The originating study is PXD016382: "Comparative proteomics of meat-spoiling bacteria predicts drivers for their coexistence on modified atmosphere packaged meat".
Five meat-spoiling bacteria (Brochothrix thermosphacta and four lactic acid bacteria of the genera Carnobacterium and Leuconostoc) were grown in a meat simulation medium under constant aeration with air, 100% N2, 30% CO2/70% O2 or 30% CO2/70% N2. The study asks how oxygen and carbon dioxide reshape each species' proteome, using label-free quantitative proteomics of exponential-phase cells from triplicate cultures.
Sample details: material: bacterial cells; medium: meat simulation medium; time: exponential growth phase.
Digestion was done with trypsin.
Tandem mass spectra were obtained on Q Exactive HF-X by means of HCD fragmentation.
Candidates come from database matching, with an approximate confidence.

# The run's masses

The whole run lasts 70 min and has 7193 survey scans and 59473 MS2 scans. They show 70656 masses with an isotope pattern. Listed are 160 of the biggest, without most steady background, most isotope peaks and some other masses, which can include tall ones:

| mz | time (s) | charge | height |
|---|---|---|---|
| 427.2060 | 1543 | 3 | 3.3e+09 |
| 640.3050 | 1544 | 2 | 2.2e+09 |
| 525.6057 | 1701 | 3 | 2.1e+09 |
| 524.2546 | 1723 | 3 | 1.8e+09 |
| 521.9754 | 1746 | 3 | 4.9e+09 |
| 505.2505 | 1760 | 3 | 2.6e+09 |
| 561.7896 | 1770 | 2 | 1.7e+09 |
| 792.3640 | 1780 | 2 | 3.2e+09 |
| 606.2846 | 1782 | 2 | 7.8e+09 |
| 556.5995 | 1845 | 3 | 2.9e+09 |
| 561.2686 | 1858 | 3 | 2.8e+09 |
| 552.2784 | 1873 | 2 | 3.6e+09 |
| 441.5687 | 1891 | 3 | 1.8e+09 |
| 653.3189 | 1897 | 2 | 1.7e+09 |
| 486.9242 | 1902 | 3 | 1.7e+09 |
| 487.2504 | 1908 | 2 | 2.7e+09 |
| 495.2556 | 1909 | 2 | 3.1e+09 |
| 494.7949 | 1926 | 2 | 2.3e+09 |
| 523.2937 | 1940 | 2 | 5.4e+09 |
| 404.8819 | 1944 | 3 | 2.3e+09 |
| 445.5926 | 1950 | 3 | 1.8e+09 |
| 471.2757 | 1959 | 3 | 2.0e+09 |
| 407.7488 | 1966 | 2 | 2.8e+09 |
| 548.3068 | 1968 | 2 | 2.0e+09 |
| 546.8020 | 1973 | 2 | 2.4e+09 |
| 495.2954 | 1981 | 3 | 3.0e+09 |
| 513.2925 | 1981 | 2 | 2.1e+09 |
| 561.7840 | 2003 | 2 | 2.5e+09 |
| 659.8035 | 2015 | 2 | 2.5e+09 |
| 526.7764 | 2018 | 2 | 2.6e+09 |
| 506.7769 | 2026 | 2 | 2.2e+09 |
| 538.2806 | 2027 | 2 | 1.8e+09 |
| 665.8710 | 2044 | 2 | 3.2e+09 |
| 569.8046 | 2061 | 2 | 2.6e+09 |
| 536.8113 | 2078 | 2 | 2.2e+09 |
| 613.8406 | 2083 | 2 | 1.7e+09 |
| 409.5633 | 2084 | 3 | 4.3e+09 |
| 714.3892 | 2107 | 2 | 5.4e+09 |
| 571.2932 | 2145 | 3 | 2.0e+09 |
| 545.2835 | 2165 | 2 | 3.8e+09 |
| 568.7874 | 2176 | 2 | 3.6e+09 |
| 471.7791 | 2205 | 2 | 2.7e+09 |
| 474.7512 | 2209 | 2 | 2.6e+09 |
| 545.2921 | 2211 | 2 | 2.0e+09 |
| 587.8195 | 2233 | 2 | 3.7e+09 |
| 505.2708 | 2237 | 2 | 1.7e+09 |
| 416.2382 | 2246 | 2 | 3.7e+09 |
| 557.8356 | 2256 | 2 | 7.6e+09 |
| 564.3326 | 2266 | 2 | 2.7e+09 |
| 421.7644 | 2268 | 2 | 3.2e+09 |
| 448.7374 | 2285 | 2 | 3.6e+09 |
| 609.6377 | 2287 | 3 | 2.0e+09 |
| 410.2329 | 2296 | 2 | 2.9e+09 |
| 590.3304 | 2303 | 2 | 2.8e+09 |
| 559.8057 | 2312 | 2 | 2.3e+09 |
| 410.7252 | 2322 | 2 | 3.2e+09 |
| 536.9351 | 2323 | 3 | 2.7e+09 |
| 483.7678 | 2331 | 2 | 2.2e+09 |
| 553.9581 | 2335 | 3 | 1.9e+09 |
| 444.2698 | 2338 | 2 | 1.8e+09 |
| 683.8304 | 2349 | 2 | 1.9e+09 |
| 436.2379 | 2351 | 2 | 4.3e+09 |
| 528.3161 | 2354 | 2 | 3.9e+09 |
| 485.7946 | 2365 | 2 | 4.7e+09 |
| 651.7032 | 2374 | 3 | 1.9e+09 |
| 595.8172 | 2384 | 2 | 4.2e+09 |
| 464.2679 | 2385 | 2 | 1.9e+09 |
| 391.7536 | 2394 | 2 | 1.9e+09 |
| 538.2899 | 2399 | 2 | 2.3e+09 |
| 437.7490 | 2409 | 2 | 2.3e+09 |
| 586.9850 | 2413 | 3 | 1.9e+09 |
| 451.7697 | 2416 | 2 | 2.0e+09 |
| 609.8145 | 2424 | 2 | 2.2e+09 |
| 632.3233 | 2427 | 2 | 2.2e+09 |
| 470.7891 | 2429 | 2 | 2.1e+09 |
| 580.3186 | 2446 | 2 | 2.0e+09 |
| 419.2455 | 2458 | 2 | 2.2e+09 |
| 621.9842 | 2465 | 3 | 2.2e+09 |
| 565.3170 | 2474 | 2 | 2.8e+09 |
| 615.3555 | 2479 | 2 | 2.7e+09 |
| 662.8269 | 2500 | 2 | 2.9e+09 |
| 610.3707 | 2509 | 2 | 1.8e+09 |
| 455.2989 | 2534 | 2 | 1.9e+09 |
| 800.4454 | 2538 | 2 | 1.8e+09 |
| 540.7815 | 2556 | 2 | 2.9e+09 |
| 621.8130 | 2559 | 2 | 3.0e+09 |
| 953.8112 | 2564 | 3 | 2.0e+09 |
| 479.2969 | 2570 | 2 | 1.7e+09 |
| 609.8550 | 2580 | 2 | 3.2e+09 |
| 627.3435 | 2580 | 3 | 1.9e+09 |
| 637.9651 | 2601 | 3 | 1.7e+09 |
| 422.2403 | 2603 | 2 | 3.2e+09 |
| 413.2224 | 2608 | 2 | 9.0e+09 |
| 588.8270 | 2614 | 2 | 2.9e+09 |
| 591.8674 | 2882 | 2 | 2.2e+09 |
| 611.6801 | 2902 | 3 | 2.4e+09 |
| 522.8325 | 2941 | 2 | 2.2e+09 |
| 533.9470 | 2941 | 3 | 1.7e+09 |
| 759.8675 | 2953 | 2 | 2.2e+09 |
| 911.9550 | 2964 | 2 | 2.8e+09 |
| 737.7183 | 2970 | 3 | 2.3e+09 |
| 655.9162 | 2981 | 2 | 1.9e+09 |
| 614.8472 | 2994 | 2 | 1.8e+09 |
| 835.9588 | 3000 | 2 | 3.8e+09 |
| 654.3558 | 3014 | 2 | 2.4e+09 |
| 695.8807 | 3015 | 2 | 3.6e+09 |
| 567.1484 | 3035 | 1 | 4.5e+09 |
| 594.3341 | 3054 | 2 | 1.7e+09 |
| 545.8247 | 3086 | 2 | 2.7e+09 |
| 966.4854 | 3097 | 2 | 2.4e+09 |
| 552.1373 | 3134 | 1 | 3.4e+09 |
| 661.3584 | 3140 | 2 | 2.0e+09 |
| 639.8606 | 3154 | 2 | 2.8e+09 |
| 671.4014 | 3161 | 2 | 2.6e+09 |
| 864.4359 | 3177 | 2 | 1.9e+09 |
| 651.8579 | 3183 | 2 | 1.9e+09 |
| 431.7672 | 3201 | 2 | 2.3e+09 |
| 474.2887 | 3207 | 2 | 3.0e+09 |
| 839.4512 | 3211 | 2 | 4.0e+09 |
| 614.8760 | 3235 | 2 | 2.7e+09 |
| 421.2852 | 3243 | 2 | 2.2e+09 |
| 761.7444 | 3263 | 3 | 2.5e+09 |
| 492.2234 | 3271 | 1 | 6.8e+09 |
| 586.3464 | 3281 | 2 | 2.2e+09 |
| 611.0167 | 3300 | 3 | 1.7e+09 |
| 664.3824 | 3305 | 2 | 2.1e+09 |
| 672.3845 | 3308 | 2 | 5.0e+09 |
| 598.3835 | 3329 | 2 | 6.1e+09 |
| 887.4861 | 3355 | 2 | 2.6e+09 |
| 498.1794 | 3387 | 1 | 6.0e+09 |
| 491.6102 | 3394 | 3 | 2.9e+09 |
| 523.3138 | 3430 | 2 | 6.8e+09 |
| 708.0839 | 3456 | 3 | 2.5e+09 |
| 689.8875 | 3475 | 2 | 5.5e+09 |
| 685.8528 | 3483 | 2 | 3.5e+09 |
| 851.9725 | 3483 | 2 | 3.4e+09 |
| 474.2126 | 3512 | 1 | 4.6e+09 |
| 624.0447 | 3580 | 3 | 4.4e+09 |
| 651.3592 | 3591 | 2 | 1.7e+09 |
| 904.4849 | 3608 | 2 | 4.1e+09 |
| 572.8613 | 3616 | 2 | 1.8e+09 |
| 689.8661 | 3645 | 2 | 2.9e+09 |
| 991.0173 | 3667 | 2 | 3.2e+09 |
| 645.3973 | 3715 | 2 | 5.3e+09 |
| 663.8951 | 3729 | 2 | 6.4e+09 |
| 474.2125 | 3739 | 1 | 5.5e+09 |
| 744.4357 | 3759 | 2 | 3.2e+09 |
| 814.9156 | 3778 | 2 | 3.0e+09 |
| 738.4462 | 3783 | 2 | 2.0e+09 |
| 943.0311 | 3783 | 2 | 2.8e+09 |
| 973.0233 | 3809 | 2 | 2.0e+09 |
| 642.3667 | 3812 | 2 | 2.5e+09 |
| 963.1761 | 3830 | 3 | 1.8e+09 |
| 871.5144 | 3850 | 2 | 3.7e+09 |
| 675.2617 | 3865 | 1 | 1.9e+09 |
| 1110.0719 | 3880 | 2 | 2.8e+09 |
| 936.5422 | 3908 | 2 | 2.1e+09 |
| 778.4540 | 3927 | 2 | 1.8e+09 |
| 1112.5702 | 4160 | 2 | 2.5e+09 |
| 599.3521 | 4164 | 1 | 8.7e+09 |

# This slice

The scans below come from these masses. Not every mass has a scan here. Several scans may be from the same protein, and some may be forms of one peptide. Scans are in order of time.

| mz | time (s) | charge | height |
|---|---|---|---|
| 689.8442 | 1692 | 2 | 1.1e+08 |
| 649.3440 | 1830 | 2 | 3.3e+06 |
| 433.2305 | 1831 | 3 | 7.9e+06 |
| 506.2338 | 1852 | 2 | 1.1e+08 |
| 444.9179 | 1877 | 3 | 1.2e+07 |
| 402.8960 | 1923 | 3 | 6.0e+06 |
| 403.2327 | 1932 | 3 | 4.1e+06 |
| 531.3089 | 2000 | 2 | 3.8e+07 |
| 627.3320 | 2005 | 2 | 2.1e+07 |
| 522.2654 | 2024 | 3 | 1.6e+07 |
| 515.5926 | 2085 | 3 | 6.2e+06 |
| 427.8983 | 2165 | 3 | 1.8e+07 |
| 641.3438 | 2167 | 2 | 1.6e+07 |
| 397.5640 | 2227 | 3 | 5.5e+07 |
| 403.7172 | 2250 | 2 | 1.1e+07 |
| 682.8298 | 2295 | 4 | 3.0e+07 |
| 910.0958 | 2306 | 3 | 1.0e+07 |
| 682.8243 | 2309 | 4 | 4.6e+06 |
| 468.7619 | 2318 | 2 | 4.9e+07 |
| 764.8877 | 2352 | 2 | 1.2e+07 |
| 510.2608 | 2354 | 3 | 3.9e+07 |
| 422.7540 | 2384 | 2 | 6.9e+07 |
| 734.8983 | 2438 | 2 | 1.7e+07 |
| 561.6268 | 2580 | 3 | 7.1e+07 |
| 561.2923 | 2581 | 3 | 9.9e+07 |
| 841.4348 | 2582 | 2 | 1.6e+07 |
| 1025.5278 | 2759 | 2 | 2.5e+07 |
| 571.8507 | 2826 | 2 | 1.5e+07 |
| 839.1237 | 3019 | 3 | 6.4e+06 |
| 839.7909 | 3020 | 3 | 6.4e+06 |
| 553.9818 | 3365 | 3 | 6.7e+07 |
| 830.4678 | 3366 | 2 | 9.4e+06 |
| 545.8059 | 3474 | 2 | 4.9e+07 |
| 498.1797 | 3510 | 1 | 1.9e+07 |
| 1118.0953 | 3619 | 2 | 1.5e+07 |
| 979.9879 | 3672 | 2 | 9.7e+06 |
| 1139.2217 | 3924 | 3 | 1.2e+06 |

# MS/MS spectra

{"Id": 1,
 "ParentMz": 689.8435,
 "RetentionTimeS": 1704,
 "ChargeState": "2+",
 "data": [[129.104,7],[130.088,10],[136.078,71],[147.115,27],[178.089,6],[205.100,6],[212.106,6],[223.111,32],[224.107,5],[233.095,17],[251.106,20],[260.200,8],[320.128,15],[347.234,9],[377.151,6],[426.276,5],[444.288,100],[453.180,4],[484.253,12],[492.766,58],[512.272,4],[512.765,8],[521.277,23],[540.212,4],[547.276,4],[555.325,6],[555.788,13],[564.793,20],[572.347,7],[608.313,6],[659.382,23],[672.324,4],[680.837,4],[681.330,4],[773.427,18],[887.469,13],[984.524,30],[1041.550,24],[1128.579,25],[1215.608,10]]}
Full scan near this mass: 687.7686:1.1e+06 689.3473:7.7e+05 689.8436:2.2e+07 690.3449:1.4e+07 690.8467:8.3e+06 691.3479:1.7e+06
Hits:
- YSSGPNNSQPSIK, 0.99
Assigned peaks: {"y4": 444.288, "imm Y": 136.078, "y9 2+": 492.766, "a2": 223.111, "y9": 984.524, "y1": 147.115, "y11": 1128.579, "y10": 1041.550, "y6": 659.382, "y10 2+": 521.277, "b2": 251.106, "y11 2+": 564.793, "y7": 773.427, "b2-H2O": 233.095, "b3-H2O": 320.128, "y11-H2O 2+": 555.788, "y8": 887.469, "y9-NH3 2+": 484.253, "y12": 1215.608, "y1-NH3": 130.088, "y3": 347.234, "y2": 260.200, "y10-NH3 2+": 512.765, "y1-H2O": 129.104, "y5": 572.347, "internal PN": 212.106, "y5-NH3": 555.325, "y12 2+": 608.313, "b4-H2O": 377.151, "y4-H2O": 426.276, "precursor-NH3 2+": 681.330, "precursor-H2O 2+": 680.837, "y10-H2O 2+": 512.272}

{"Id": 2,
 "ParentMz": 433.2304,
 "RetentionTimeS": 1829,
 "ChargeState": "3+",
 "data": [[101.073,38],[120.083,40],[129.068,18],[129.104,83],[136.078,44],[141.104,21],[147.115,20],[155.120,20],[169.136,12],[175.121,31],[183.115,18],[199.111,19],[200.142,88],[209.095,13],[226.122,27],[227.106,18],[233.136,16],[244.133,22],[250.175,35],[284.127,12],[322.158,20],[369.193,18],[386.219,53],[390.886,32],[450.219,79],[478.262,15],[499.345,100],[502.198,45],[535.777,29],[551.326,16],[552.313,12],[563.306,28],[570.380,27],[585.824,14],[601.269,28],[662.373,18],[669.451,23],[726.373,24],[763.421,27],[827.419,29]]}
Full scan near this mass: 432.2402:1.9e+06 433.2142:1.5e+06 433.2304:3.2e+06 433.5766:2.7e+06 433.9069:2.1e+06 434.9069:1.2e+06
Hits:
- NIDKTYIQM(ox)R, 0.99
Assigned peaks: {"a2": 200.142, "y3": 450.219, "y3-CH4SO": 386.219, "imm Y": 136.078, "imm Q": 101.073, "y1": 175.121, "y6": 827.419, "y8 2+": 535.777, "y4": 563.306, "y6-CH4SO": 763.421, "y5": 726.373, "y2": 322.158, "y5-CH4SO": 662.373, "y7 2+": 478.262}

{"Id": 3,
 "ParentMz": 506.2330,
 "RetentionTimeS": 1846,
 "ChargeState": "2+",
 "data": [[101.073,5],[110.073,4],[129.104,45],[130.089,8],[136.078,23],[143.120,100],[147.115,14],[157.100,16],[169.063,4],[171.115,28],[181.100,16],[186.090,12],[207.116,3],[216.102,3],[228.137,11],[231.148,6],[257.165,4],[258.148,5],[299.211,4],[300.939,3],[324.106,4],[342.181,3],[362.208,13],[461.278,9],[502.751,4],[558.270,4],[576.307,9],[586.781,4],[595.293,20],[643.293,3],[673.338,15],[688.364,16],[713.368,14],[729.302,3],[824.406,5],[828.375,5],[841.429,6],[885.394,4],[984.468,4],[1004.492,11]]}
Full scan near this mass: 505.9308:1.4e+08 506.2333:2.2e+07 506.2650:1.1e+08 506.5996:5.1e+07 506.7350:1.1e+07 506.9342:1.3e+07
Hits:
- YC(cam)PSIEDK, 0.85
- another sequence or form, 0.15
Assigned peaks: {"imm Y": 136.078, "y6": 688.364, "y1": 147.115, "y1-NH3": 130.089, "b2": 324.106}

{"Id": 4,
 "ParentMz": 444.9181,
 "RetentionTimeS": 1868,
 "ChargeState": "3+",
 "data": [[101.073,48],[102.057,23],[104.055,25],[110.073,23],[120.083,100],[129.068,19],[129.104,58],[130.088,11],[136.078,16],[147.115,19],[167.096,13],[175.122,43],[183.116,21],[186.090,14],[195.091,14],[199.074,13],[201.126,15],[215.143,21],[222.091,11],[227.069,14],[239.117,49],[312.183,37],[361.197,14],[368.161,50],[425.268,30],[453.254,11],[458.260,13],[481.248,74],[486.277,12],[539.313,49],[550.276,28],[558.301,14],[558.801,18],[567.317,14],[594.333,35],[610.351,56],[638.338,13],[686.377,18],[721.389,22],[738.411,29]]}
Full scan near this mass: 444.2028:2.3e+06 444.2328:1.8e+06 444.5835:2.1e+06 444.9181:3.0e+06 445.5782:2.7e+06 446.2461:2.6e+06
Hits:
- THEIIQANLHR picked at isotope +1, 0.99
Assigned peaks: {"b4": 481.248, "y5": 610.351, "b3": 368.161, "y4": 539.313, "b2": 239.117, "imm Q": 101.073, "y1": 175.122, "y2": 312.183, "b5": 594.333, "y3": 425.268, "y6": 738.411, "imm H": 110.073, "imm E": 102.057, "y6-NH3": 721.389, "internal AN": 186.090, "y6-NH3 2+": 361.197, "a4": 453.254}

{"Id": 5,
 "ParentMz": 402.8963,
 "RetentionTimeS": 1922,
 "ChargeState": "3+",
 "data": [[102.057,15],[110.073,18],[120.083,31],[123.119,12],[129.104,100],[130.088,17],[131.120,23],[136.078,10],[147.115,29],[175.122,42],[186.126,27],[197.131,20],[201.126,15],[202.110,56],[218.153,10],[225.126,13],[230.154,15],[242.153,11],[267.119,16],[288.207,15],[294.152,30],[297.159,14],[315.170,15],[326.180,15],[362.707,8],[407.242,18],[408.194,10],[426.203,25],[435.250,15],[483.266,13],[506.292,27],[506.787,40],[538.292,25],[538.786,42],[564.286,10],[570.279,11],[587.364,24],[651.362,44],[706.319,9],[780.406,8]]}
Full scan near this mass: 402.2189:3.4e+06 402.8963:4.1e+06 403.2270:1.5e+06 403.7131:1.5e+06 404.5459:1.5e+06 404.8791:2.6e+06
Hits:
- IQGKEPFIM(ox)K, 0.99
Assigned peaks: {"y1-H2O": 129.104, "y5": 651.362, "y9-NH3 2+": 538.786, "imm F": 120.083, "y2": 294.152, "y1": 147.115, "y9-H2O 2+": 538.292, "y5-CH4SO": 587.364, "y3": 407.242, "y1-NH3": 130.088, "internal GKE": 315.170, "imm E": 102.057, "y2-CH4SO": 230.154, "internal GKE-H2O": 297.159, "y8 2+": 483.266, "b2-NH3": 225.126, "b2": 242.153, "y6": 780.406}

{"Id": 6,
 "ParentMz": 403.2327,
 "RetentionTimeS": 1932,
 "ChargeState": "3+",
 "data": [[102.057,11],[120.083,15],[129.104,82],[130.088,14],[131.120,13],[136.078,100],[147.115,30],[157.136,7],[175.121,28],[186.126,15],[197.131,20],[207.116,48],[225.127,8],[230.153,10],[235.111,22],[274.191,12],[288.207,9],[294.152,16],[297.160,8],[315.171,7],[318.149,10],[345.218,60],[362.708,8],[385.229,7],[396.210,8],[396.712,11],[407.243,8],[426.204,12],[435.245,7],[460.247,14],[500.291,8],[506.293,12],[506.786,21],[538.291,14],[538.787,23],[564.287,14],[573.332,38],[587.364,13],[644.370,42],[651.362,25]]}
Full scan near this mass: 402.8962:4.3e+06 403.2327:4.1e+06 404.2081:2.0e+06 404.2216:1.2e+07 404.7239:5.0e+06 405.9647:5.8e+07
Hits:
- IQGKEPFIM(ox)K picked at isotope +1, 0.40
- another sequence or form, 0.60
Assigned peaks: {"y1": 147.115, "y5": 651.362, "y9-NH3 2+": 538.787, "y2": 294.152, "imm F": 120.083, "y1-NH3": 130.088, "b5-H2O": 538.291, "b2-NH3": 225.127}

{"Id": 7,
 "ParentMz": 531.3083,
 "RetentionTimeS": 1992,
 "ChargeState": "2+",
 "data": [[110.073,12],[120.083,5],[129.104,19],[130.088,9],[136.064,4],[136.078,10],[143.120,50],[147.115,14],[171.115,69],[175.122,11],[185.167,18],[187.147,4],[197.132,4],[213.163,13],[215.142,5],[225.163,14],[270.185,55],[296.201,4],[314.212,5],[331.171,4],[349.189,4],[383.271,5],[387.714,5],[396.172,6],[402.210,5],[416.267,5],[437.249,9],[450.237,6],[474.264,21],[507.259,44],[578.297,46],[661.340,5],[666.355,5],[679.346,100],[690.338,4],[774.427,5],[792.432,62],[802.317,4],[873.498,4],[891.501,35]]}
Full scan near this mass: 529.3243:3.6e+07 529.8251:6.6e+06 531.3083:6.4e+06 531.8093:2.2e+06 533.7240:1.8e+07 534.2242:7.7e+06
Hits:
- AVVLTAGTSSR, 0.99
Assigned peaks: {"y7": 679.346, "b2": 171.115, "y8": 792.432, "b3": 270.185, "a2": 143.120, "y6": 578.297, "y5": 507.259, "y9": 891.501, "internal VL-CO": 185.167, "internal VL": 213.163, "y1": 175.122, "y9-H2O 2+": 437.249, "y4": 450.237, "y8-H2O 2+": 387.714, "b4": 383.271, "y7-H2O": 661.340, "internal VLT": 314.212, "y8-H2O": 774.427, "internal LT": 215.142, "internal VLT-H2O": 296.201, "y9-H2O": 873.498, "internal LT-H2O": 197.132, "y3": 349.189, "internal LT-CO": 187.147}

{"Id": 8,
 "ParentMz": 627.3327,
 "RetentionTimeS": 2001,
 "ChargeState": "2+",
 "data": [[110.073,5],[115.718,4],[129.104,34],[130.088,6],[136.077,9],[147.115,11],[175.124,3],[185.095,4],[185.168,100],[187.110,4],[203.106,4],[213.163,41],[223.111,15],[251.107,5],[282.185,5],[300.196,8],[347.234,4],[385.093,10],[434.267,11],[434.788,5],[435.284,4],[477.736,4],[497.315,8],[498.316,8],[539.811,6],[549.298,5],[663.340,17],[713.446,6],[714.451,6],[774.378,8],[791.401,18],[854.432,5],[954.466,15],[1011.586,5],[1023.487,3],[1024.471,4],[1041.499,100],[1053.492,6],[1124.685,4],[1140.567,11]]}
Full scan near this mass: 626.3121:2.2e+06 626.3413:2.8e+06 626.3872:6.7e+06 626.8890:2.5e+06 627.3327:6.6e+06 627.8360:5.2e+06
Hits:
- IVSYQNDSSLK, 0.99
Assigned peaks: {"a2": 185.168, "y9": 1041.499, "b2": 213.163, "y1-H2O": 129.104, "y7": 791.401, "y6": 663.340, "y8": 954.466, "internal SY-CO": 223.111, "y10": 1140.567, "y1": 147.115, "y4": 434.267, "imm Y": 136.077, "y7-NH3": 774.378, "b3": 300.196, "y1-NH3": 130.088, "b3-H2O": 282.185, "internal SY": 251.107, "y5": 549.298, "y8 2+": 477.736, "y9-NH3": 1024.471, "y3": 347.234, "internal VS": 187.110, "y9-H2O": 1023.487}

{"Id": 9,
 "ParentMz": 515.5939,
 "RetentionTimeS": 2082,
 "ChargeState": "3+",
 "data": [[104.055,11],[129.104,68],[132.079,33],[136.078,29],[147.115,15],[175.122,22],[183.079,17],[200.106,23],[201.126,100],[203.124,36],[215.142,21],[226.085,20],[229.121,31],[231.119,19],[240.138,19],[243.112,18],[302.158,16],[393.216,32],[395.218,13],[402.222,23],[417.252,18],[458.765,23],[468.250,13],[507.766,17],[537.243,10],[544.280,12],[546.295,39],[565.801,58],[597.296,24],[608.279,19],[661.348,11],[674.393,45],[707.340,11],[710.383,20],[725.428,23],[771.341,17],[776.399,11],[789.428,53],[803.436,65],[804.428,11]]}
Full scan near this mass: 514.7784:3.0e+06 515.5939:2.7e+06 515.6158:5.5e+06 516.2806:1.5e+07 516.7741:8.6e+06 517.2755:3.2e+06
Hits:
- AQADKFLYANEM(ox)K, 0.90
Assigned peaks: {"y1-H2O": 129.104, "imm Y": 136.078, "b2": 200.106, "y5": 608.279, "b2-NH3": 183.079, "y6": 771.341, "y1": 147.115, "y5-CH4SO": 544.280, "imm M": 104.055, "y4": 537.243}

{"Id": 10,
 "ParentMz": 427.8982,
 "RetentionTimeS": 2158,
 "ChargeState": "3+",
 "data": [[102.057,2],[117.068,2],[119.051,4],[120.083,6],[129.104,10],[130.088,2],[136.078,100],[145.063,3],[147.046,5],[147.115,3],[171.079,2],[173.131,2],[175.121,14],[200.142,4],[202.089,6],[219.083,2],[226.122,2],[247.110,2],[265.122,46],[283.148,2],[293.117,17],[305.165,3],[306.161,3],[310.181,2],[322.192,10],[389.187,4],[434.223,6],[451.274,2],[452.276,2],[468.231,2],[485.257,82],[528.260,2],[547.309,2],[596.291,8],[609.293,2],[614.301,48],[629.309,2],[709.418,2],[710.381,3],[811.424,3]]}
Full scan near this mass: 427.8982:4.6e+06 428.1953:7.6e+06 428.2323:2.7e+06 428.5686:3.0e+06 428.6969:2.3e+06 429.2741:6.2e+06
Against scan 2, this peptide measures about 16.00 Da lighter. Shared peaks include that scan's y1. Moved by the same mass: scan 2's y2 to 306.161, y3 to 434.223, y4 to 547.309, y5 to 710.381, y6 to 811.424.
Hits:
- NIDKTYIQMR, 0.99
Assigned peaks: {"imm Y": 136.078, "y1": 175.121, "y3": 434.223, "a2": 200.142, "y6": 811.424, "y5": 710.381, "y2": 306.161, "y4": 547.309}

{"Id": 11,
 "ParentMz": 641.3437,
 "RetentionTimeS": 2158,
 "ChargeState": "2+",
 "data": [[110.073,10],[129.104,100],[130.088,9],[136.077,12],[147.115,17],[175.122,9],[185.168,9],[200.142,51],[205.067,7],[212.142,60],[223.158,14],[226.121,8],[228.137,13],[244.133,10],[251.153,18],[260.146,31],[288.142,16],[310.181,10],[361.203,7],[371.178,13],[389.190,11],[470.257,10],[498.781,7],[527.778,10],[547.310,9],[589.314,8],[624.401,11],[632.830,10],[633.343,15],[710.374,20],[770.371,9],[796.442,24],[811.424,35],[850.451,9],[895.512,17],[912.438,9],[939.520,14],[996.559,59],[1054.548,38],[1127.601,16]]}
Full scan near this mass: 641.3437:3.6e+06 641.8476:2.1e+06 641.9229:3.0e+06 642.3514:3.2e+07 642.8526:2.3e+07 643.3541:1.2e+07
Same neutral mass as scan 10, at another charge and at about the same time. The peaks in common include that scan's y1, y4, y5 and y6.
Hits:
- NIDKTYIQMR, 0.99
Assigned peaks: {"a2": 200.142, "y8": 1054.548, "y6": 811.424, "y5": 710.374, "y7": 939.520, "b2": 228.137, "imm Y": 136.077, "y8 2+": 527.778, "precursor-NH3 2+": 632.830, "y4": 547.310, "y1": 175.122}

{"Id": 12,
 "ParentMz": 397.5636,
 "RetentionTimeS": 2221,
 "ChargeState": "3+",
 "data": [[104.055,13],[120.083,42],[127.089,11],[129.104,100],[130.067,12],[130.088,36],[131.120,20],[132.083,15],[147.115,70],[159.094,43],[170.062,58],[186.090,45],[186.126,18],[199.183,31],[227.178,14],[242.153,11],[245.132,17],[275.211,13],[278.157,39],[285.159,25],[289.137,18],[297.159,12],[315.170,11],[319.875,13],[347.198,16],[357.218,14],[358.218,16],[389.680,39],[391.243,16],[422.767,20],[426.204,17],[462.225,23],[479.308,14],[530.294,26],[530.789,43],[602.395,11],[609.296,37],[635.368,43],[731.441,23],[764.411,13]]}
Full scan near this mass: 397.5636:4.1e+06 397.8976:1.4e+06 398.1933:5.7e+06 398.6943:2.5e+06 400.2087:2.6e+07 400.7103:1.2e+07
Against scan 5, this peptide measures about 16.00 Da lighter. Shared peaks include that scan's b2 and y1. Moved by the same mass: scan 5's y2 to 278.157, y3 to 391.243, y5 to 635.368, y6 to 764.411.
Hits:
- IQGKEPFIMK, 0.99
Assigned peaks: {"y1-H2O": 129.104, "y1": 147.115, "y9-NH3 2+": 530.789, "y5": 635.368, "imm F": 120.083, "y2": 278.157, "y1-NH3": 130.088, "y9-H2O 2+": 530.294, "internal PFI": 358.218, "y3": 391.243, "imm M": 104.055, "y6": 764.411, "internal GKE-H2O": 297.159, "internal GKE": 315.170, "b2": 242.153}

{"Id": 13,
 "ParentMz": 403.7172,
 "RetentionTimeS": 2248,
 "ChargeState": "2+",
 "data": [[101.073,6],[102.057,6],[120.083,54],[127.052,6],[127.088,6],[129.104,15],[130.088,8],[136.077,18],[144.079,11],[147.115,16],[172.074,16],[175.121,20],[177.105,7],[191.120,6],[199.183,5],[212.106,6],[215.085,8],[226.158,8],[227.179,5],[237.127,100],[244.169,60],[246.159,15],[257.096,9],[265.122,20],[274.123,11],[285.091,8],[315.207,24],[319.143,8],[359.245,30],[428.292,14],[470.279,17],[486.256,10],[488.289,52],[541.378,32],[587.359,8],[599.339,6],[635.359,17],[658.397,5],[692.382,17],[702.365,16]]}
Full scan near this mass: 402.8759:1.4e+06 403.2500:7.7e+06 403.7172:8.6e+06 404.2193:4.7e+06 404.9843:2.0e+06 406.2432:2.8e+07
Hits:
- NGFELAR, 0.99
Assigned peaks: {"imm F": 120.083, "y4": 488.289, "y3": 359.245, "y1": 175.121, "y6": 692.382, "y5": 635.359, "y4-H2O": 470.279, "b2": 172.074, "y2": 246.159, "a2": 144.079, "b3": 319.143, "imm E": 102.057}

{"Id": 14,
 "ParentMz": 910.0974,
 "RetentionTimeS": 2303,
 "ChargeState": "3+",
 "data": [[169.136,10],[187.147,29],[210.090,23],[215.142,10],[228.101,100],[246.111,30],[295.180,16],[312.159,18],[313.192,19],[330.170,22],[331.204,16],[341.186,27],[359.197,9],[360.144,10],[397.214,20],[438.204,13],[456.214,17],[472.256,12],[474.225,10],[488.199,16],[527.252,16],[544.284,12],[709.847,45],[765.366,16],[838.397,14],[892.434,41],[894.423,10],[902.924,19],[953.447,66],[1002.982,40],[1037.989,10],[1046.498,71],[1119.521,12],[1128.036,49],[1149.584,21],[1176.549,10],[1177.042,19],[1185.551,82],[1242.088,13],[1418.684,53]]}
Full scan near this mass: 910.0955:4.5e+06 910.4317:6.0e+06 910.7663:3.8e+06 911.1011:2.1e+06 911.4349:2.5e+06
Hits:
- GSTIDYSVTEEQPGDEKPNHFSYK, 0.99
Assigned peaks: {"b3-H2O": 228.101, "y20 2+": 1185.551, "y18 2+": 1046.498, "y16 2+": 953.447, "y12": 1418.684, "y19 2+": 1128.036, "y12 2+": 709.847, "y7": 892.434, "y17 2+": 1002.982, "b3": 246.111, "internal TI-CO": 187.147, "b4-H2O": 341.186, "internal TID": 330.170, "y9": 1149.584, "y3": 397.214, "y20-NH3 2+": 1177.042, "y15 2+": 902.924, "internal TID-H2O": 312.159, "b5-H2O": 456.214, "a4": 331.204, "y13-NH3 2+": 765.366, "y4-NH3": 527.252, "y14 2+": 838.397, "y21 2+": 1242.088, "y4": 544.284, "y19-NH3 2+": 1119.521, "b5": 474.225, "y20-H2O 2+": 1176.549, "internal TI": 215.142, "internal TEE": 360.144, "y18-NH3 2+": 1037.989, "b4": 359.197}

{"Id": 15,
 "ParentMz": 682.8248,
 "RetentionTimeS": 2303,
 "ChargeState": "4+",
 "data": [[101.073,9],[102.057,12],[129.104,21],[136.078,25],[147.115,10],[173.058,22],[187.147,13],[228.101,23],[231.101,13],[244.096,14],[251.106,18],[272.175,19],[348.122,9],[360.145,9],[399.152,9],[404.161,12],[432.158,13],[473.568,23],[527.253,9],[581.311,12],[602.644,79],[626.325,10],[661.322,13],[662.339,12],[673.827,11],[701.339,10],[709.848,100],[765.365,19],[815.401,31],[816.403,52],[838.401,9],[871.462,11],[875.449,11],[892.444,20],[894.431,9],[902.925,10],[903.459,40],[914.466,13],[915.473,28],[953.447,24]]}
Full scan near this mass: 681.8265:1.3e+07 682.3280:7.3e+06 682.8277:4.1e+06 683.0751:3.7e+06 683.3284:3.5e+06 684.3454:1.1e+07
Same neutral mass as scan 14, at another charge and at about the same time. The peaks in common include that scan's y7, y12 2+, y14 2+, y15 2+ and y16 2+.
Hits:
- GSTIDYSVTEEQPGDEKPNHFSYK, 0.90
Assigned peaks: {"y12 2+": 709.848, "imm Y": 136.078, "y16 2+": 953.447, "b3-H2O": 228.101, "y12 3+": 473.568, "y1-H2O": 129.104, "y7": 892.444, "y13-NH3 2+": 765.365, "y11 2+": 661.322, "imm E": 102.057, "y12-NH3 2+": 701.339, "y15 2+": 902.925, "y1": 147.115, "imm Q": 101.073, "internal TEE": 360.145, "y4-NH3": 527.253, "y14 2+": 838.401}

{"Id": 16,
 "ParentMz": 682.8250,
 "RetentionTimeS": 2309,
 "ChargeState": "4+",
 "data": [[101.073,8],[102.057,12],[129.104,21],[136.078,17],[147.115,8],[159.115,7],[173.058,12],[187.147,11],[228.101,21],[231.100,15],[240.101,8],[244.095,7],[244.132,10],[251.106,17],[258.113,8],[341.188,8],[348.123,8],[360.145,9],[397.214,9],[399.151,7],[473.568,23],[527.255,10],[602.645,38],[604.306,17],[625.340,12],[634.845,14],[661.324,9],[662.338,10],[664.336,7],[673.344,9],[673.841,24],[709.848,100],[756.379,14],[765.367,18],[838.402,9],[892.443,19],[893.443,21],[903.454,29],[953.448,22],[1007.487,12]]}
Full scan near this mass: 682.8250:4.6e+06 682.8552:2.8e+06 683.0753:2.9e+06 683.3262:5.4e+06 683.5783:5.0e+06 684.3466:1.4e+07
The same neutral mass as scan 14, at another charge and at about the same time. Recurring here: that scan's y3, y7, y12 2+, y14 2+ and y16 2+.
Hits:
- GSTIDYSVTEEQPGDEKPNHFSYK, 0.90
Assigned peaks: {"y12 2+": 709.848, "y12 3+": 473.568, "y16 2+": 953.448, "y1-H2O": 129.104, "b3-H2O": 228.101, "y7": 892.443, "y13-NH3 2+": 765.367, "internal YS": 251.106, "imm Y": 136.078, "internal TE": 231.100, "imm E": 102.057, "internal GD": 173.058, "y4-NH3": 527.255, "internal TEE": 360.145, "y11 2+": 661.324, "y3": 397.214, "y14 2+": 838.402, "internal EQ": 258.113, "b4-H2O": 341.188, "imm Q": 101.073, "y1": 147.115, "internal EQ-H2O": 240.101}

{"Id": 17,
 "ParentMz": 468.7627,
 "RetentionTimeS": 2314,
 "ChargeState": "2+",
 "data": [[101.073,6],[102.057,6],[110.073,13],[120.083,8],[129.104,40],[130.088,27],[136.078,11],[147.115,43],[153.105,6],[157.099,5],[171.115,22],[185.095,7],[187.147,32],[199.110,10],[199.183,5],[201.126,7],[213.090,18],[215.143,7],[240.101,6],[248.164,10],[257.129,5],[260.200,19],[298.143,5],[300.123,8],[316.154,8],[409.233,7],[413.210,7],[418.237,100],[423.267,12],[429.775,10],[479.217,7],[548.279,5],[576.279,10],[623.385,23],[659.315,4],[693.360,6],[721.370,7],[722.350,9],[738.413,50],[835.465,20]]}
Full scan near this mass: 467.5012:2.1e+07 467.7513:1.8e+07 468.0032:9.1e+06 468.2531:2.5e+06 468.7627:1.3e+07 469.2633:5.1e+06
Hits:
- TPDSLYLK, 0.99
Assigned peaks: {"y7 2+": 418.237, "y6": 738.413, "y1": 147.115, "y1-H2O": 129.104, "y1-NH3": 130.088, "y5": 623.385, "a2": 171.115, "y7": 835.465, "y2": 260.200, "internal PD": 213.090, "y3": 423.267, "imm Y": 136.078, "b2": 199.110, "internal PDSLY": 576.279, "internal DSL": 316.154, "internal PDS": 300.123, "y7-H2O 2+": 409.233, "internal PDSL": 413.210, "internal PD-CO": 185.095, "internal SL": 201.126, "internal DSLY": 479.217, "internal DSL-H2O": 298.143, "b6-H2O": 659.315}

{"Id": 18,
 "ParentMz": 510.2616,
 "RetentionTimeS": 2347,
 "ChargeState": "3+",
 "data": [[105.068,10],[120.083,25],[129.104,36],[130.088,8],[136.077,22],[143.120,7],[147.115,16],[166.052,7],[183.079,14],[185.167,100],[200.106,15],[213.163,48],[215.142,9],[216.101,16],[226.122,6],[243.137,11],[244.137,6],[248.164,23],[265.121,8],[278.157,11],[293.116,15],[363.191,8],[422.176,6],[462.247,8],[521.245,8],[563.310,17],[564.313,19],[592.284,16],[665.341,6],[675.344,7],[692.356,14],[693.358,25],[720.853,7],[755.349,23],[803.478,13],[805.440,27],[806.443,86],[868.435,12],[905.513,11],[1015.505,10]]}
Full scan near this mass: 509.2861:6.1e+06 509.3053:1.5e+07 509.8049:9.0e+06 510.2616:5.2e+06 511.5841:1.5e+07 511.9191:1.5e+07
Against scan 9, this peptide measures about 16.00 Da lighter. The peaks in common include scan 9's b2 and y1. Shifted by that mass: scan 9's y4 to 521.245, y5 to 592.284, y6 to 755.349.
Hits:
- AQADKFLYANEMK, 0.99
Assigned peaks: {"y1-H2O": 129.104, "imm F": 120.083, "y6": 755.349, "imm Y": 136.077, "y1": 147.115, "y5": 592.284, "b2": 200.106, "b2-NH3": 183.079, "y7": 868.435, "y2": 278.157, "y8": 1015.505, "y1-NH3": 130.088, "y4": 521.245, "y12-NH3 2+": 720.853, "y11 2+": 665.341}

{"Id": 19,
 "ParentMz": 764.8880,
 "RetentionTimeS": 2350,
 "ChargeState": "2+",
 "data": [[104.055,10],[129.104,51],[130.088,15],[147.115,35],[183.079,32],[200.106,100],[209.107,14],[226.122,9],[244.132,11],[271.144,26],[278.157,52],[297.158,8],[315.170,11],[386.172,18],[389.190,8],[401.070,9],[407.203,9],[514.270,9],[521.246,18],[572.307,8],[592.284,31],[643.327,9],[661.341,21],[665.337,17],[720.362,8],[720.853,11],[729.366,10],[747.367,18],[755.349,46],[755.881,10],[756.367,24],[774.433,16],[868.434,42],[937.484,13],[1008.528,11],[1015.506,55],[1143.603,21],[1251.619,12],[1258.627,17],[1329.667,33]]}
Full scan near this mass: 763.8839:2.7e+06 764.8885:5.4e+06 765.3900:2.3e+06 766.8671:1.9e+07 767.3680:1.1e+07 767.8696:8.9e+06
The same neutral mass as scan 18, in a different charge state and at about the same time. Recurring here: that scan's y1, y2, y4, y5, y6, y7, y8 and y11 2+.
Hits:
- AQADKFLYANEMK, 0.99
Assigned peaks: {"b2": 200.106, "y8": 1015.506, "y2": 278.157, "y1-H2O": 129.104, "y6": 755.349, "y7": 868.434, "y1": 147.115, "y11": 1329.667, "b2-NH3": 183.079, "y5": 592.284, "b3": 271.144, "precursor-NH3 2+": 756.367, "b6": 661.341, "y9": 1143.603, "b4": 386.172, "y4": 521.246, "y11 2+": 665.337, "y10": 1258.627, "y1-NH3": 130.088, "b8": 937.484, "b11": 1251.619, "internal DK": 244.132, "internal ADK": 315.170, "b9": 1008.528, "y12-NH3 2+": 720.853, "imm M": 104.055, "y12 2+": 729.366, "precursor-H2O 2+": 755.881, "b6-H2O": 643.327, "y3": 407.203, "b5": 514.270, "y12-H2O 2+": 720.362, "y3-H2O": 389.190, "y9 2+": 572.307}

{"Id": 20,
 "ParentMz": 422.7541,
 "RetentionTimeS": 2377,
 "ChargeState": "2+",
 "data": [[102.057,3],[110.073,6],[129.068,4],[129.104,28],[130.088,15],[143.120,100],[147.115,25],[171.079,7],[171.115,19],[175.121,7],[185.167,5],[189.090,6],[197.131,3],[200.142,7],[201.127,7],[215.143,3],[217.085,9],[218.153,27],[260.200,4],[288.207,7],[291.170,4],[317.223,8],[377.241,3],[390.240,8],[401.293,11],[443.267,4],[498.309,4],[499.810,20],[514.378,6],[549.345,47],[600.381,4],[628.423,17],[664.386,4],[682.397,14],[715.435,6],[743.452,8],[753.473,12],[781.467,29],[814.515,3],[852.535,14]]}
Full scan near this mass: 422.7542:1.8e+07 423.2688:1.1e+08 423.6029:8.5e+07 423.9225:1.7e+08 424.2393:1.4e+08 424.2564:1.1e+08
Hits:
- TDNLILR, 0.90
Assigned peaks: {"y5": 628.423, "y3": 401.293, "b2": 217.085, "y6": 743.452, "y2": 288.207, "y1": 175.121, "y4": 514.378, "a2": 189.090}

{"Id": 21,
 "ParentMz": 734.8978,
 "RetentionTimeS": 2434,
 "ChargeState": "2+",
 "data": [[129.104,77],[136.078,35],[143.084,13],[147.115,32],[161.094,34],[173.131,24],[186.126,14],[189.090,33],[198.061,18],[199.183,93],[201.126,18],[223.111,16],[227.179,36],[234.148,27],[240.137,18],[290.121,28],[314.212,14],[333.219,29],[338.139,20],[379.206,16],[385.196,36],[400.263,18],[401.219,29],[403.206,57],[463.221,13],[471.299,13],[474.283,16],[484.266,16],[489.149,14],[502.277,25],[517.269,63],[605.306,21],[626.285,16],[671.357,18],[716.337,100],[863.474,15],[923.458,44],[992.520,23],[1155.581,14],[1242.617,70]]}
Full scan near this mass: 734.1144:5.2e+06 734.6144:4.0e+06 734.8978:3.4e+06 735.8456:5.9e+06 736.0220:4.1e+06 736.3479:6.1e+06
Hits:
- IISYEQTYAGPVK, 0.99
Assigned peaks: {"a2": 199.183, "y1-H2O": 129.104, "y11": 1242.617, "b2": 227.179, "imm Y": 136.078, "y1": 147.115, "y9": 992.520, "y4": 400.263, "y8": 863.474, "y10": 1155.581, "b3": 314.212, "y5": 471.299}

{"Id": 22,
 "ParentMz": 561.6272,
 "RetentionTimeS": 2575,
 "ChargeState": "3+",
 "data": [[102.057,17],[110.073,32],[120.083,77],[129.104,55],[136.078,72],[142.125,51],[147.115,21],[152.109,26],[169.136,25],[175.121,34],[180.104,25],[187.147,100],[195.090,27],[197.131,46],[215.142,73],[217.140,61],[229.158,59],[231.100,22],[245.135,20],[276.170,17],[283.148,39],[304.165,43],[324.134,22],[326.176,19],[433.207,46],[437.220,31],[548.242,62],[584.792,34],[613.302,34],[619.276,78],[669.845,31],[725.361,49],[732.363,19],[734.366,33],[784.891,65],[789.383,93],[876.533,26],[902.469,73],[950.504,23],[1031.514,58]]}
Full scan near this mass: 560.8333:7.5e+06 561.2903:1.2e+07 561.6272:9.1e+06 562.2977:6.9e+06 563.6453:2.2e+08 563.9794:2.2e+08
Hits:
- LTEIGHELGLADEER picked at isotope +1, 0.99
Assigned peaks: {"a2": 187.147, "y7": 789.383, "y5": 619.276, "y8": 902.469, "b2": 215.142, "y14 2+": 784.891, "y4": 548.242, "y9": 1031.514, "y13-H2O 2+": 725.361, "y3": 433.207, "b2-H2O": 197.131, "y2": 304.165, "y10 2+": 584.792, "y11 2+": 613.302, "y1": 175.121, "y13 2+": 734.366, "imm H": 110.073, "y12 2+": 669.845, "internal EIGH": 437.220, "internal GH": 195.090, "b9": 950.504, "internal GHE": 324.134, "internal TE": 231.100, "y6": 732.363, "imm E": 102.057}

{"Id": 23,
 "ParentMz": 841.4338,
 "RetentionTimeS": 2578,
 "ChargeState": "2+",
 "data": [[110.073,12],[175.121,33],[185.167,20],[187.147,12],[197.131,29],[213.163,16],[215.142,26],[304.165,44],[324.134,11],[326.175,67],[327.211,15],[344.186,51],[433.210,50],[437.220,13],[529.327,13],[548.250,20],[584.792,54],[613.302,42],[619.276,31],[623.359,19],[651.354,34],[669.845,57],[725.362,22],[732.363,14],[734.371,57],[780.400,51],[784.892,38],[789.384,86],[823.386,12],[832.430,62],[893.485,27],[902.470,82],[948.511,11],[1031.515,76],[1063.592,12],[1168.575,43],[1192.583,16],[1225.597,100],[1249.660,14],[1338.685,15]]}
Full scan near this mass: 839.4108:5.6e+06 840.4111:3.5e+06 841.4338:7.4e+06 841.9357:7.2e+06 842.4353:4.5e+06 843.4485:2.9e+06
Hits:
- LTEIGHELGLADEER, 0.99
Assigned peaks: {"y11": 1225.597, "y7": 789.384, "y8": 902.470, "y9": 1031.515, "b3-H2O": 326.175, "precursor-H2O 2+": 832.430, "y12 2+": 669.845, "y13 2+": 734.371, "y10 2+": 584.792, "b7": 780.400, "b3": 344.186, "y3": 433.210, "y2": 304.165, "y10": 1168.575, "y11 2+": 613.302, "y14 2+": 784.892, "b6": 651.354, "y1": 175.121, "y5": 619.276, "b2-H2O": 197.131, "b8": 893.485, "b2": 215.142, "y13-H2O 2+": 725.362, "a6": 623.359, "y12": 1338.685, "y6": 732.363, "b12": 1249.660, "internal EIGH": 437.220, "imm H": 110.073, "a2": 187.147, "b10": 1063.592, "internal GHE": 324.134}

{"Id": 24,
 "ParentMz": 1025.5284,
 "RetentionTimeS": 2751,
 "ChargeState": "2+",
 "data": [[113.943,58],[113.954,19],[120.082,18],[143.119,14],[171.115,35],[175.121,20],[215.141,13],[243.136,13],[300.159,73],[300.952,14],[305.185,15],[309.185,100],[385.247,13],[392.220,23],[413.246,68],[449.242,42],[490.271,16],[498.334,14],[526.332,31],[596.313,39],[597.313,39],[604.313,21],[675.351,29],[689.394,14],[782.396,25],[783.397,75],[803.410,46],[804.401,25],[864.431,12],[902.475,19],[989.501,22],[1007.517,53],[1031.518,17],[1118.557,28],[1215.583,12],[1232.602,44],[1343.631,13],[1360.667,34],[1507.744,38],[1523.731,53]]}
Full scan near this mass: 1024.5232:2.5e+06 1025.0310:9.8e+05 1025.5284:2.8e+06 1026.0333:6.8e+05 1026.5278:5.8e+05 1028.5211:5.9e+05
Hits:
- AVELLYQNSEVQANSEVR picked at isotope +1, 0.99
Assigned peaks: {"b3": 300.159, "b4": 413.246, "y13": 1523.731, "y7": 803.410, "y11": 1232.602, "b2": 171.115, "y12": 1360.667, "b5": 526.332, "y6": 675.351, "y10": 1118.557, "y17 2+": 989.501, "y5": 604.313, "y1": 175.121, "y8": 902.475, "y9": 1031.518, "y4": 490.271, "b6": 689.394, "a2": 143.119, "a5": 498.334, "y12-NH3": 1343.631, "internal EL-CO": 215.141, "internal EL": 243.136, "a4": 385.247, "y11-NH3": 1215.583}

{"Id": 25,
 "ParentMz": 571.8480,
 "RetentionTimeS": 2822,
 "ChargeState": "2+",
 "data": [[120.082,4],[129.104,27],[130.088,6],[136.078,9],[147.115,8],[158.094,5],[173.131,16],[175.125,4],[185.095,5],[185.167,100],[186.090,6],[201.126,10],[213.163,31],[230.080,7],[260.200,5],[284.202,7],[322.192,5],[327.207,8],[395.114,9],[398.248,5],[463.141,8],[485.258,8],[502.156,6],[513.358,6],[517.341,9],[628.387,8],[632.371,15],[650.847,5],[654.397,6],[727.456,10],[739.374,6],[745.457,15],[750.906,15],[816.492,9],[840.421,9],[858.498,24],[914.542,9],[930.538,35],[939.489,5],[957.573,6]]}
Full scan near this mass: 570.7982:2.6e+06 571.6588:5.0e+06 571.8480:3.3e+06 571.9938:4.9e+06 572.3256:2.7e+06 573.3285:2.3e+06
Hits:
- LVNAIDGSIIK, 0.90
Assigned peaks: {"a2": 185.167, "y9": 930.538, "b2": 213.163, "y1-H2O": 129.104, "internal SI-CO": 173.131, "y7": 745.457, "y6": 632.371, "internal SI": 201.126, "y5": 517.341, "y8": 816.492, "b3": 327.207, "y1": 147.115, "y1-NH3": 130.088, "internal NA": 186.090, "internal NA-CO": 158.094, "y2": 260.200, "b4": 398.248}

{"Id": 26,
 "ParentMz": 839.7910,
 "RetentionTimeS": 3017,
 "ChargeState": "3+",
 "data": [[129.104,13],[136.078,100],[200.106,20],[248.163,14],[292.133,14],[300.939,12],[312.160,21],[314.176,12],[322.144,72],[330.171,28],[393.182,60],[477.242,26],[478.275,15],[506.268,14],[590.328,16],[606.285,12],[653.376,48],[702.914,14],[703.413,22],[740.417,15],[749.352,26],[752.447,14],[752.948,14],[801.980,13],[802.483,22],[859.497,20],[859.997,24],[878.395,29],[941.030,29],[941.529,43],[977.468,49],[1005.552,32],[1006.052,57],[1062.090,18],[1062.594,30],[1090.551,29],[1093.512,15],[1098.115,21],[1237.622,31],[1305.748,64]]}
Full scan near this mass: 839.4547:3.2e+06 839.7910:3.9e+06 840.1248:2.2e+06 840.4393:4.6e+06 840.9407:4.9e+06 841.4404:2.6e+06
Hits:
- TGYAIEYDVVVPHQLRPSLETK picked at isotope +2, 0.90
Assigned peaks: {"imm Y": 136.078, "b3": 322.144, "y11": 1305.748, "b4": 393.182, "y17 2+ isotope": 1006.052, "y11 2+": 653.376, "y16 2+ isotope": 941.529, "y17 2+": 1005.552, "y18 2+ isotope": 1062.594, "y16 2+": 941.030, "internal SLE": 330.171, "internal YAIE": 477.242, "y15 2+ isotope": 859.997, "y14 2+ isotope": 802.483, "y12 2+ isotope": 703.413, "internal SLE-H2O": 312.160, "y15 2+": 859.497, "y18 2+": 1062.090, "a5": 478.275, "y13 2+ isotope": 752.948, "internal GYA": 292.133, "y12 2+": 702.914, "b5": 506.268, "y13 2+": 752.447, "y2": 248.163, "y1-H2O": 129.104, "y14 2+": 801.980, "internal AIE": 314.176}

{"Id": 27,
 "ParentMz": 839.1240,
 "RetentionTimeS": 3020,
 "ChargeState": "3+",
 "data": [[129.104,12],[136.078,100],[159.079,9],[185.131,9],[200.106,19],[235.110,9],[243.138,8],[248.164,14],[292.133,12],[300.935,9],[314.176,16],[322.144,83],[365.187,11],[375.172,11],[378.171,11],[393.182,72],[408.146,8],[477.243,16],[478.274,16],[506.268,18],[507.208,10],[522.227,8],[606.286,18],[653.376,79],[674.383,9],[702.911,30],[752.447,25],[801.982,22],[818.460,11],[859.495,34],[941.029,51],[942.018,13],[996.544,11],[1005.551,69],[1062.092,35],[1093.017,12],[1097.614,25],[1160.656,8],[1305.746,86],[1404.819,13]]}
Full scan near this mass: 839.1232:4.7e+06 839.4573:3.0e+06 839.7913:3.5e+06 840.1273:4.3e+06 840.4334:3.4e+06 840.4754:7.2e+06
Hits:
- TGYAIEYDVVVPHQLRPSLETK, 0.99
Assigned peaks: {"imm Y": 136.078, "y11": 1305.746, "b3": 322.144, "y11 2+": 653.376, "b4": 393.182, "y17 2+": 1005.551, "y16 2+": 941.029, "y18 2+": 1062.092, "y15 2+": 859.495, "y12 2+": 702.911, "y19 2+": 1097.614, "y13 2+": 752.447, "y14 2+": 801.982, "b5": 506.268, "a5": 478.274, "internal AIE": 314.176, "internal YAIE": 477.243, "y2": 248.164, "y12": 1404.819, "internal GYA": 292.133, "y1-H2O": 129.104, "b4-H2O": 375.172, "internal YDV": 378.171, "a4": 365.187, "y17-H2O 2+": 996.544, "internal YA": 235.110, "b2": 159.079, "y6": 674.383, "internal AI": 185.131, "internal IE": 243.138, "internal EYD": 408.146}

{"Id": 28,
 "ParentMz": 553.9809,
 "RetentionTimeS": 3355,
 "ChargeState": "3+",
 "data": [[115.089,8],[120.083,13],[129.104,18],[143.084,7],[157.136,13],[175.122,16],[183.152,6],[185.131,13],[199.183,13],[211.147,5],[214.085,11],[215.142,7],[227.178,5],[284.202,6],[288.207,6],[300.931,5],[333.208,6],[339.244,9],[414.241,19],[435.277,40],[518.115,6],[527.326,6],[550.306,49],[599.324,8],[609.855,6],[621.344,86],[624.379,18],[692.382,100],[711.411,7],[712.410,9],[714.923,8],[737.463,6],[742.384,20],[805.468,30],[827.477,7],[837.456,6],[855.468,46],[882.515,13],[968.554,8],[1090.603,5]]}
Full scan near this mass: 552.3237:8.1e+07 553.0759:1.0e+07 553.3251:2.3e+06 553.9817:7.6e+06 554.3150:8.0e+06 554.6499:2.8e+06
Hits:
- GSSPLKDGILAADFLR, 0.99
Assigned peaks: {"y6": 692.382, "y5": 621.344, "y4": 550.306, "b9": 855.468, "y3": 435.277, "y7": 805.468, "b8": 742.384, "internal LKDG": 414.241, "internal PLKDGI": 624.379, "y1": 175.122, "imm F": 120.083, "internal LA": 185.131, "internal IL-CO": 199.183, "internal LA-CO": 157.136, "b3-H2O": 214.085, "internal PLK": 339.244, "internal AA-CO": 115.089, "b10": 968.554, "y13 2+": 714.923, "internal AA": 143.084, "a9": 827.477, "y2": 288.207, "y11 2+": 609.855, "internal PL-CO": 183.152, "internal GIL": 284.202, "b9-H2O": 837.456, "y10": 1090.603, "internal IL": 227.178, "internal PL": 211.147}

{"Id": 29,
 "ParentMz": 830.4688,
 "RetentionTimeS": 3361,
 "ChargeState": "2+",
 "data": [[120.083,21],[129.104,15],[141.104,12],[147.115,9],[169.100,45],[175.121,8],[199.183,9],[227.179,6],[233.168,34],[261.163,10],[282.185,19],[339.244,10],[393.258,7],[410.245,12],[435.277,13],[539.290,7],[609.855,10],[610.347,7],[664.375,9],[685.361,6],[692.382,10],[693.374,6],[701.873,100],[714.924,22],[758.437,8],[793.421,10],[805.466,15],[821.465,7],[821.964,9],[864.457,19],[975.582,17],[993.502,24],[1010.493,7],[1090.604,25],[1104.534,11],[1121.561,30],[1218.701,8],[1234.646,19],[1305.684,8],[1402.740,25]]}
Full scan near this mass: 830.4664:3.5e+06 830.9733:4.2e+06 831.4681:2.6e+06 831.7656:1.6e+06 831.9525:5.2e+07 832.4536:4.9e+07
The same neutral mass as scan 28, in a different charge state and at about the same time. Shared peaks include scan 28's y1, y3, y6, y7, y10, y11 2+ and y13 2+.
Hits:
- GSSPLKDGILAADFLR, 0.99
Assigned peaks: {"y10": 1090.604, "y13 2+": 714.924, "imm F": 120.083, "y9": 975.582, "y7": 805.466, "y3": 435.277, "internal PLK": 339.244, "y11 2+": 609.855, "y6": 692.382, "precursor-H2O 2+ isotope": 821.964, "y1": 175.121, "y14 2+": 758.437, "y11": 1218.701, "precursor-H2O 2+": 821.465, "b7": 685.361}

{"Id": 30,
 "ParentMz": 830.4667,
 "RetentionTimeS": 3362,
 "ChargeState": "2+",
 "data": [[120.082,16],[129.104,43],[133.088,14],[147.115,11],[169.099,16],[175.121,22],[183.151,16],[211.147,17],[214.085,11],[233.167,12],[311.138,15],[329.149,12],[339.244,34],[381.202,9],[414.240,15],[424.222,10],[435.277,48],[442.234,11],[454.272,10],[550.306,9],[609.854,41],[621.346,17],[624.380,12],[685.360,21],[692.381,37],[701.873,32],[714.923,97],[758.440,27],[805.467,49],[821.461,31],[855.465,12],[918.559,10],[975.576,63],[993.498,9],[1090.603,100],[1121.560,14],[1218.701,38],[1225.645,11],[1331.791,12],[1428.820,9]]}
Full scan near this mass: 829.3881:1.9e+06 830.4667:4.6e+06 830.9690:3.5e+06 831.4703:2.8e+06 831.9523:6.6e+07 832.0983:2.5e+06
Same neutral mass as scan 28, at another charge and at about the same time. Shared peaks include that scan's y3, y4, y5, y6, y7, y10, y11 2+ and y13 2+.
Hits:
- GSSPLKDGILAADFLR, 0.99
Assigned peaks: {"y10": 1090.603, "y13 2+": 714.923, "y9": 975.576, "y7": 805.467, "y3": 435.277, "y11 2+": 609.854, "y11": 1218.701, "y6": 692.381, "internal PLK": 339.244, "precursor-H2O 2+": 821.461, "y14 2+": 758.440, "y1": 175.121, "b7": 685.360, "y5": 621.346, "internal PL": 211.147, "imm F": 120.082, "internal PL-CO": 183.151, "b4-H2O": 311.138, "a5": 414.240, "b4": 329.149, "b9": 855.465, "y12": 1331.791, "internal PLKDGI": 624.380, "b5": 442.234, "b3-H2O": 214.085, "b5-H2O": 424.222, "internal PLKD": 454.272, "y8": 918.559, "y4": 550.306}

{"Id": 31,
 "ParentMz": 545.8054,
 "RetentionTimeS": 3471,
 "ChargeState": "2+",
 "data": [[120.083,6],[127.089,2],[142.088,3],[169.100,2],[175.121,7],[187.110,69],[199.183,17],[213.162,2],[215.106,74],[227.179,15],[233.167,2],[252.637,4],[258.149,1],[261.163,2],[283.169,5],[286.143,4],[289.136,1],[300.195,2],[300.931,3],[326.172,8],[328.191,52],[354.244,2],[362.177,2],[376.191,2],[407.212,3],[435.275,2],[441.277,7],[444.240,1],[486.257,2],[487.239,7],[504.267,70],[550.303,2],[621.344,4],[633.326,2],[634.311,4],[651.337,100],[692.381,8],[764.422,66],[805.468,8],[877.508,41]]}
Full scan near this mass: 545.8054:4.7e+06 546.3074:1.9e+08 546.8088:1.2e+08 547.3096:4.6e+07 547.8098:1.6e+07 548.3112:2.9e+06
Relative to scan 30, this peptide measures about 569.32 Da lighter. The peaks in common include that scan's y1, y3, y4, y5, y6 and y7. Shifted by that mass: that scan's b9 to 286.143 (b3 here).
Hits:
- DGILAADFLR, 0.90
Assigned peaks: {"y7": 805.468, "y6": 692.381, "y1": 175.121, "imm F": 120.083, "y5": 621.344, "b3": 286.143, "y3": 435.275, "y4": 550.303, "a3": 258.149}
Probably mixed in: DVLLFPTMR, charge 2, m/z 546.31; its peaks: b2 215.106, b3 328.191, y3 407.212, b4 441.277, y4 504.267, y5 651.337, y6 764.422, y7 877.508

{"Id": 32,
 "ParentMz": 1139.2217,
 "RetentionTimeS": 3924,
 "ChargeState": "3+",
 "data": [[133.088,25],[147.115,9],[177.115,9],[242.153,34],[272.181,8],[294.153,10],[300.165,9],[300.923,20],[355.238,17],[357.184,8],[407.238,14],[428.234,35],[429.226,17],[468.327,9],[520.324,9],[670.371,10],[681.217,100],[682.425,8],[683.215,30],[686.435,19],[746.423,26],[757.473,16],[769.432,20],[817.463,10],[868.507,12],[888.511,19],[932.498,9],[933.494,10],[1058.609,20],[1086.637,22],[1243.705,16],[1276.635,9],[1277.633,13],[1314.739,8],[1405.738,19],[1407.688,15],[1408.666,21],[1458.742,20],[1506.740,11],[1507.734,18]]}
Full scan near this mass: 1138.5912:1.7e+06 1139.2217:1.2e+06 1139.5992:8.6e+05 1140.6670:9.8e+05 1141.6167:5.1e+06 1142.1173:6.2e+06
Hits:
- TVENLFTAGQMN(deam)GTSGYEEAAGQGLMAGINAALK, 0.50
- another sequence or form, 0.50
Assigned peaks: {"y9": 888.511, "y7": 686.435, "y13": 1243.705, "y8": 757.473, "y1": 147.115, "y14": 1314.739}

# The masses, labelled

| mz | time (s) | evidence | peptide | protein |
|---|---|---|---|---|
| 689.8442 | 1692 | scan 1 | YSSGPNNSQPSIK | mnmG |
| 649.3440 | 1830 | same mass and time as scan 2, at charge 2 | NIDKTYIQM(ox)R | mnmG |
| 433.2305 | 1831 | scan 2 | NIDKTYIQM(ox)R | mnmG |
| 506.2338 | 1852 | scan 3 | YC(cam)PSIEDK | mnmG |
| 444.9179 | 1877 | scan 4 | THEIIQANLHR picked at isotope +1 | mnmG |
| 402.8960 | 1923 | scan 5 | IQGKEPFIM(ox)K | mnmG |
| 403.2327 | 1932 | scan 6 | IQGKEPFIM(ox)K picked at isotope +1 (only a guess) | mnmG, if the peptide is right |
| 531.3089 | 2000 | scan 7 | AVVLTAGTSSR | mnmG |
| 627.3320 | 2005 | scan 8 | IVSYQNDSSLK | Regulatory protein YycH-like domain-containing protein (A0A5F0N311) |
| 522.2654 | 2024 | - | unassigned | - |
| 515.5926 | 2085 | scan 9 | AQADKFLYANEM(ox)K | mnmG |
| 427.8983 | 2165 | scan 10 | NIDKTYIQMR | mnmG |
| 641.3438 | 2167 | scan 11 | NIDKTYIQMR | mnmG |
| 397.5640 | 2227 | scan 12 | IQGKEPFIMK | mnmG |
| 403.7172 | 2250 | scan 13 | NGFELAR | mnmG |
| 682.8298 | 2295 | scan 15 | GSTIDYSVTEEQPGDEKPNHFSYK | mnmG |
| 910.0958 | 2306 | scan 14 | GSTIDYSVTEEQPGDEKPNHFSYK | mnmG |
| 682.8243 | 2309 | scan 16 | GSTIDYSVTEEQPGDEKPNHFSYK | mnmG |
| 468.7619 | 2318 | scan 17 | TPDSLYLK | mnmG |
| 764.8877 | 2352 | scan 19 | AQADKFLYANEMK | mnmG |
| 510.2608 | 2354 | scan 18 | AQADKFLYANEMK | mnmG |
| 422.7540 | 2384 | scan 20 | TDNLILR | mnmG |
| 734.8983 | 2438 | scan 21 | IISYEQTYAGPVK | Regulatory protein YycH-like domain-containing protein (A0A5F0N311) |
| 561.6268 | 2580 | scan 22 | LTEIGHELGLADEER picked at isotope +1 | mnmG |
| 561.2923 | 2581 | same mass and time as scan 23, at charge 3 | LTEIGHELGLADEER | mnmG |
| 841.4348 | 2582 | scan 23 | LTEIGHELGLADEER | mnmG |
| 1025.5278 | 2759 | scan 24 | AVELLYQNSEVQANSEVR picked at isotope +1 | Regulatory protein YycH-like domain-containing protein (A0A5F0N311) |
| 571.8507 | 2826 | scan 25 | LVNAIDGSIIK | Regulatory protein YycH-like domain-containing protein (A0A5F0N311) |
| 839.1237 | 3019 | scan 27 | TGYAIEYDVVVPHQLRPSLETK | mnmG |
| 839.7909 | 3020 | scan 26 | TGYAIEYDVVVPHQLRPSLETK picked at isotope +2 | mnmG |
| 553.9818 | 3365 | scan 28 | GSSPLKDGILAADFLR | mnmG |
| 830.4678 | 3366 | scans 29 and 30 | GSSPLKDGILAADFLR | mnmG |
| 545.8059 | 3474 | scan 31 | DGILAADFLR | mnmG |
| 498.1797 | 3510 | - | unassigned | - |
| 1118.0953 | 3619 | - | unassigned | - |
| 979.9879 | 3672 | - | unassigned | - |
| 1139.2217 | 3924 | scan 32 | TVENLFTAGQMN(deam)GTSGYEEAAGQGLMAGINAALK (uncertain) | mnmG, if the peptide is right |

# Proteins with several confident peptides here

- Scans 1, 2, 3, 4, 5, 7, 9, 10, 11, 12, 13, 14, 15, 16, 17, 18, 19, 20, 22, 23, 26, 27, 28, 29, 30 and 31: 15 peptides of tRNA uridine 5-carboxymethylaminomethyl modification enzyme MnmG (mnmG, A0AAW8RDJ3). These scans cover residues 75-84, 99-111, 117-123, 152-162, 172-184, 192-198, 209-240, 254-264, 279-286, 342-363, 398-407, 451-465 and 502-517 of its 631 residues. Scans 6 and 32 may belong here too.
- Scans 8, 21, 24 and 25: 4 peptides of Regulatory protein YycH-like domain-containing protein (CKN69_02785, A0A5F0N311). These scans cover residues 31-41, 178-190, 204-221 and 257-267 of its 288 residues.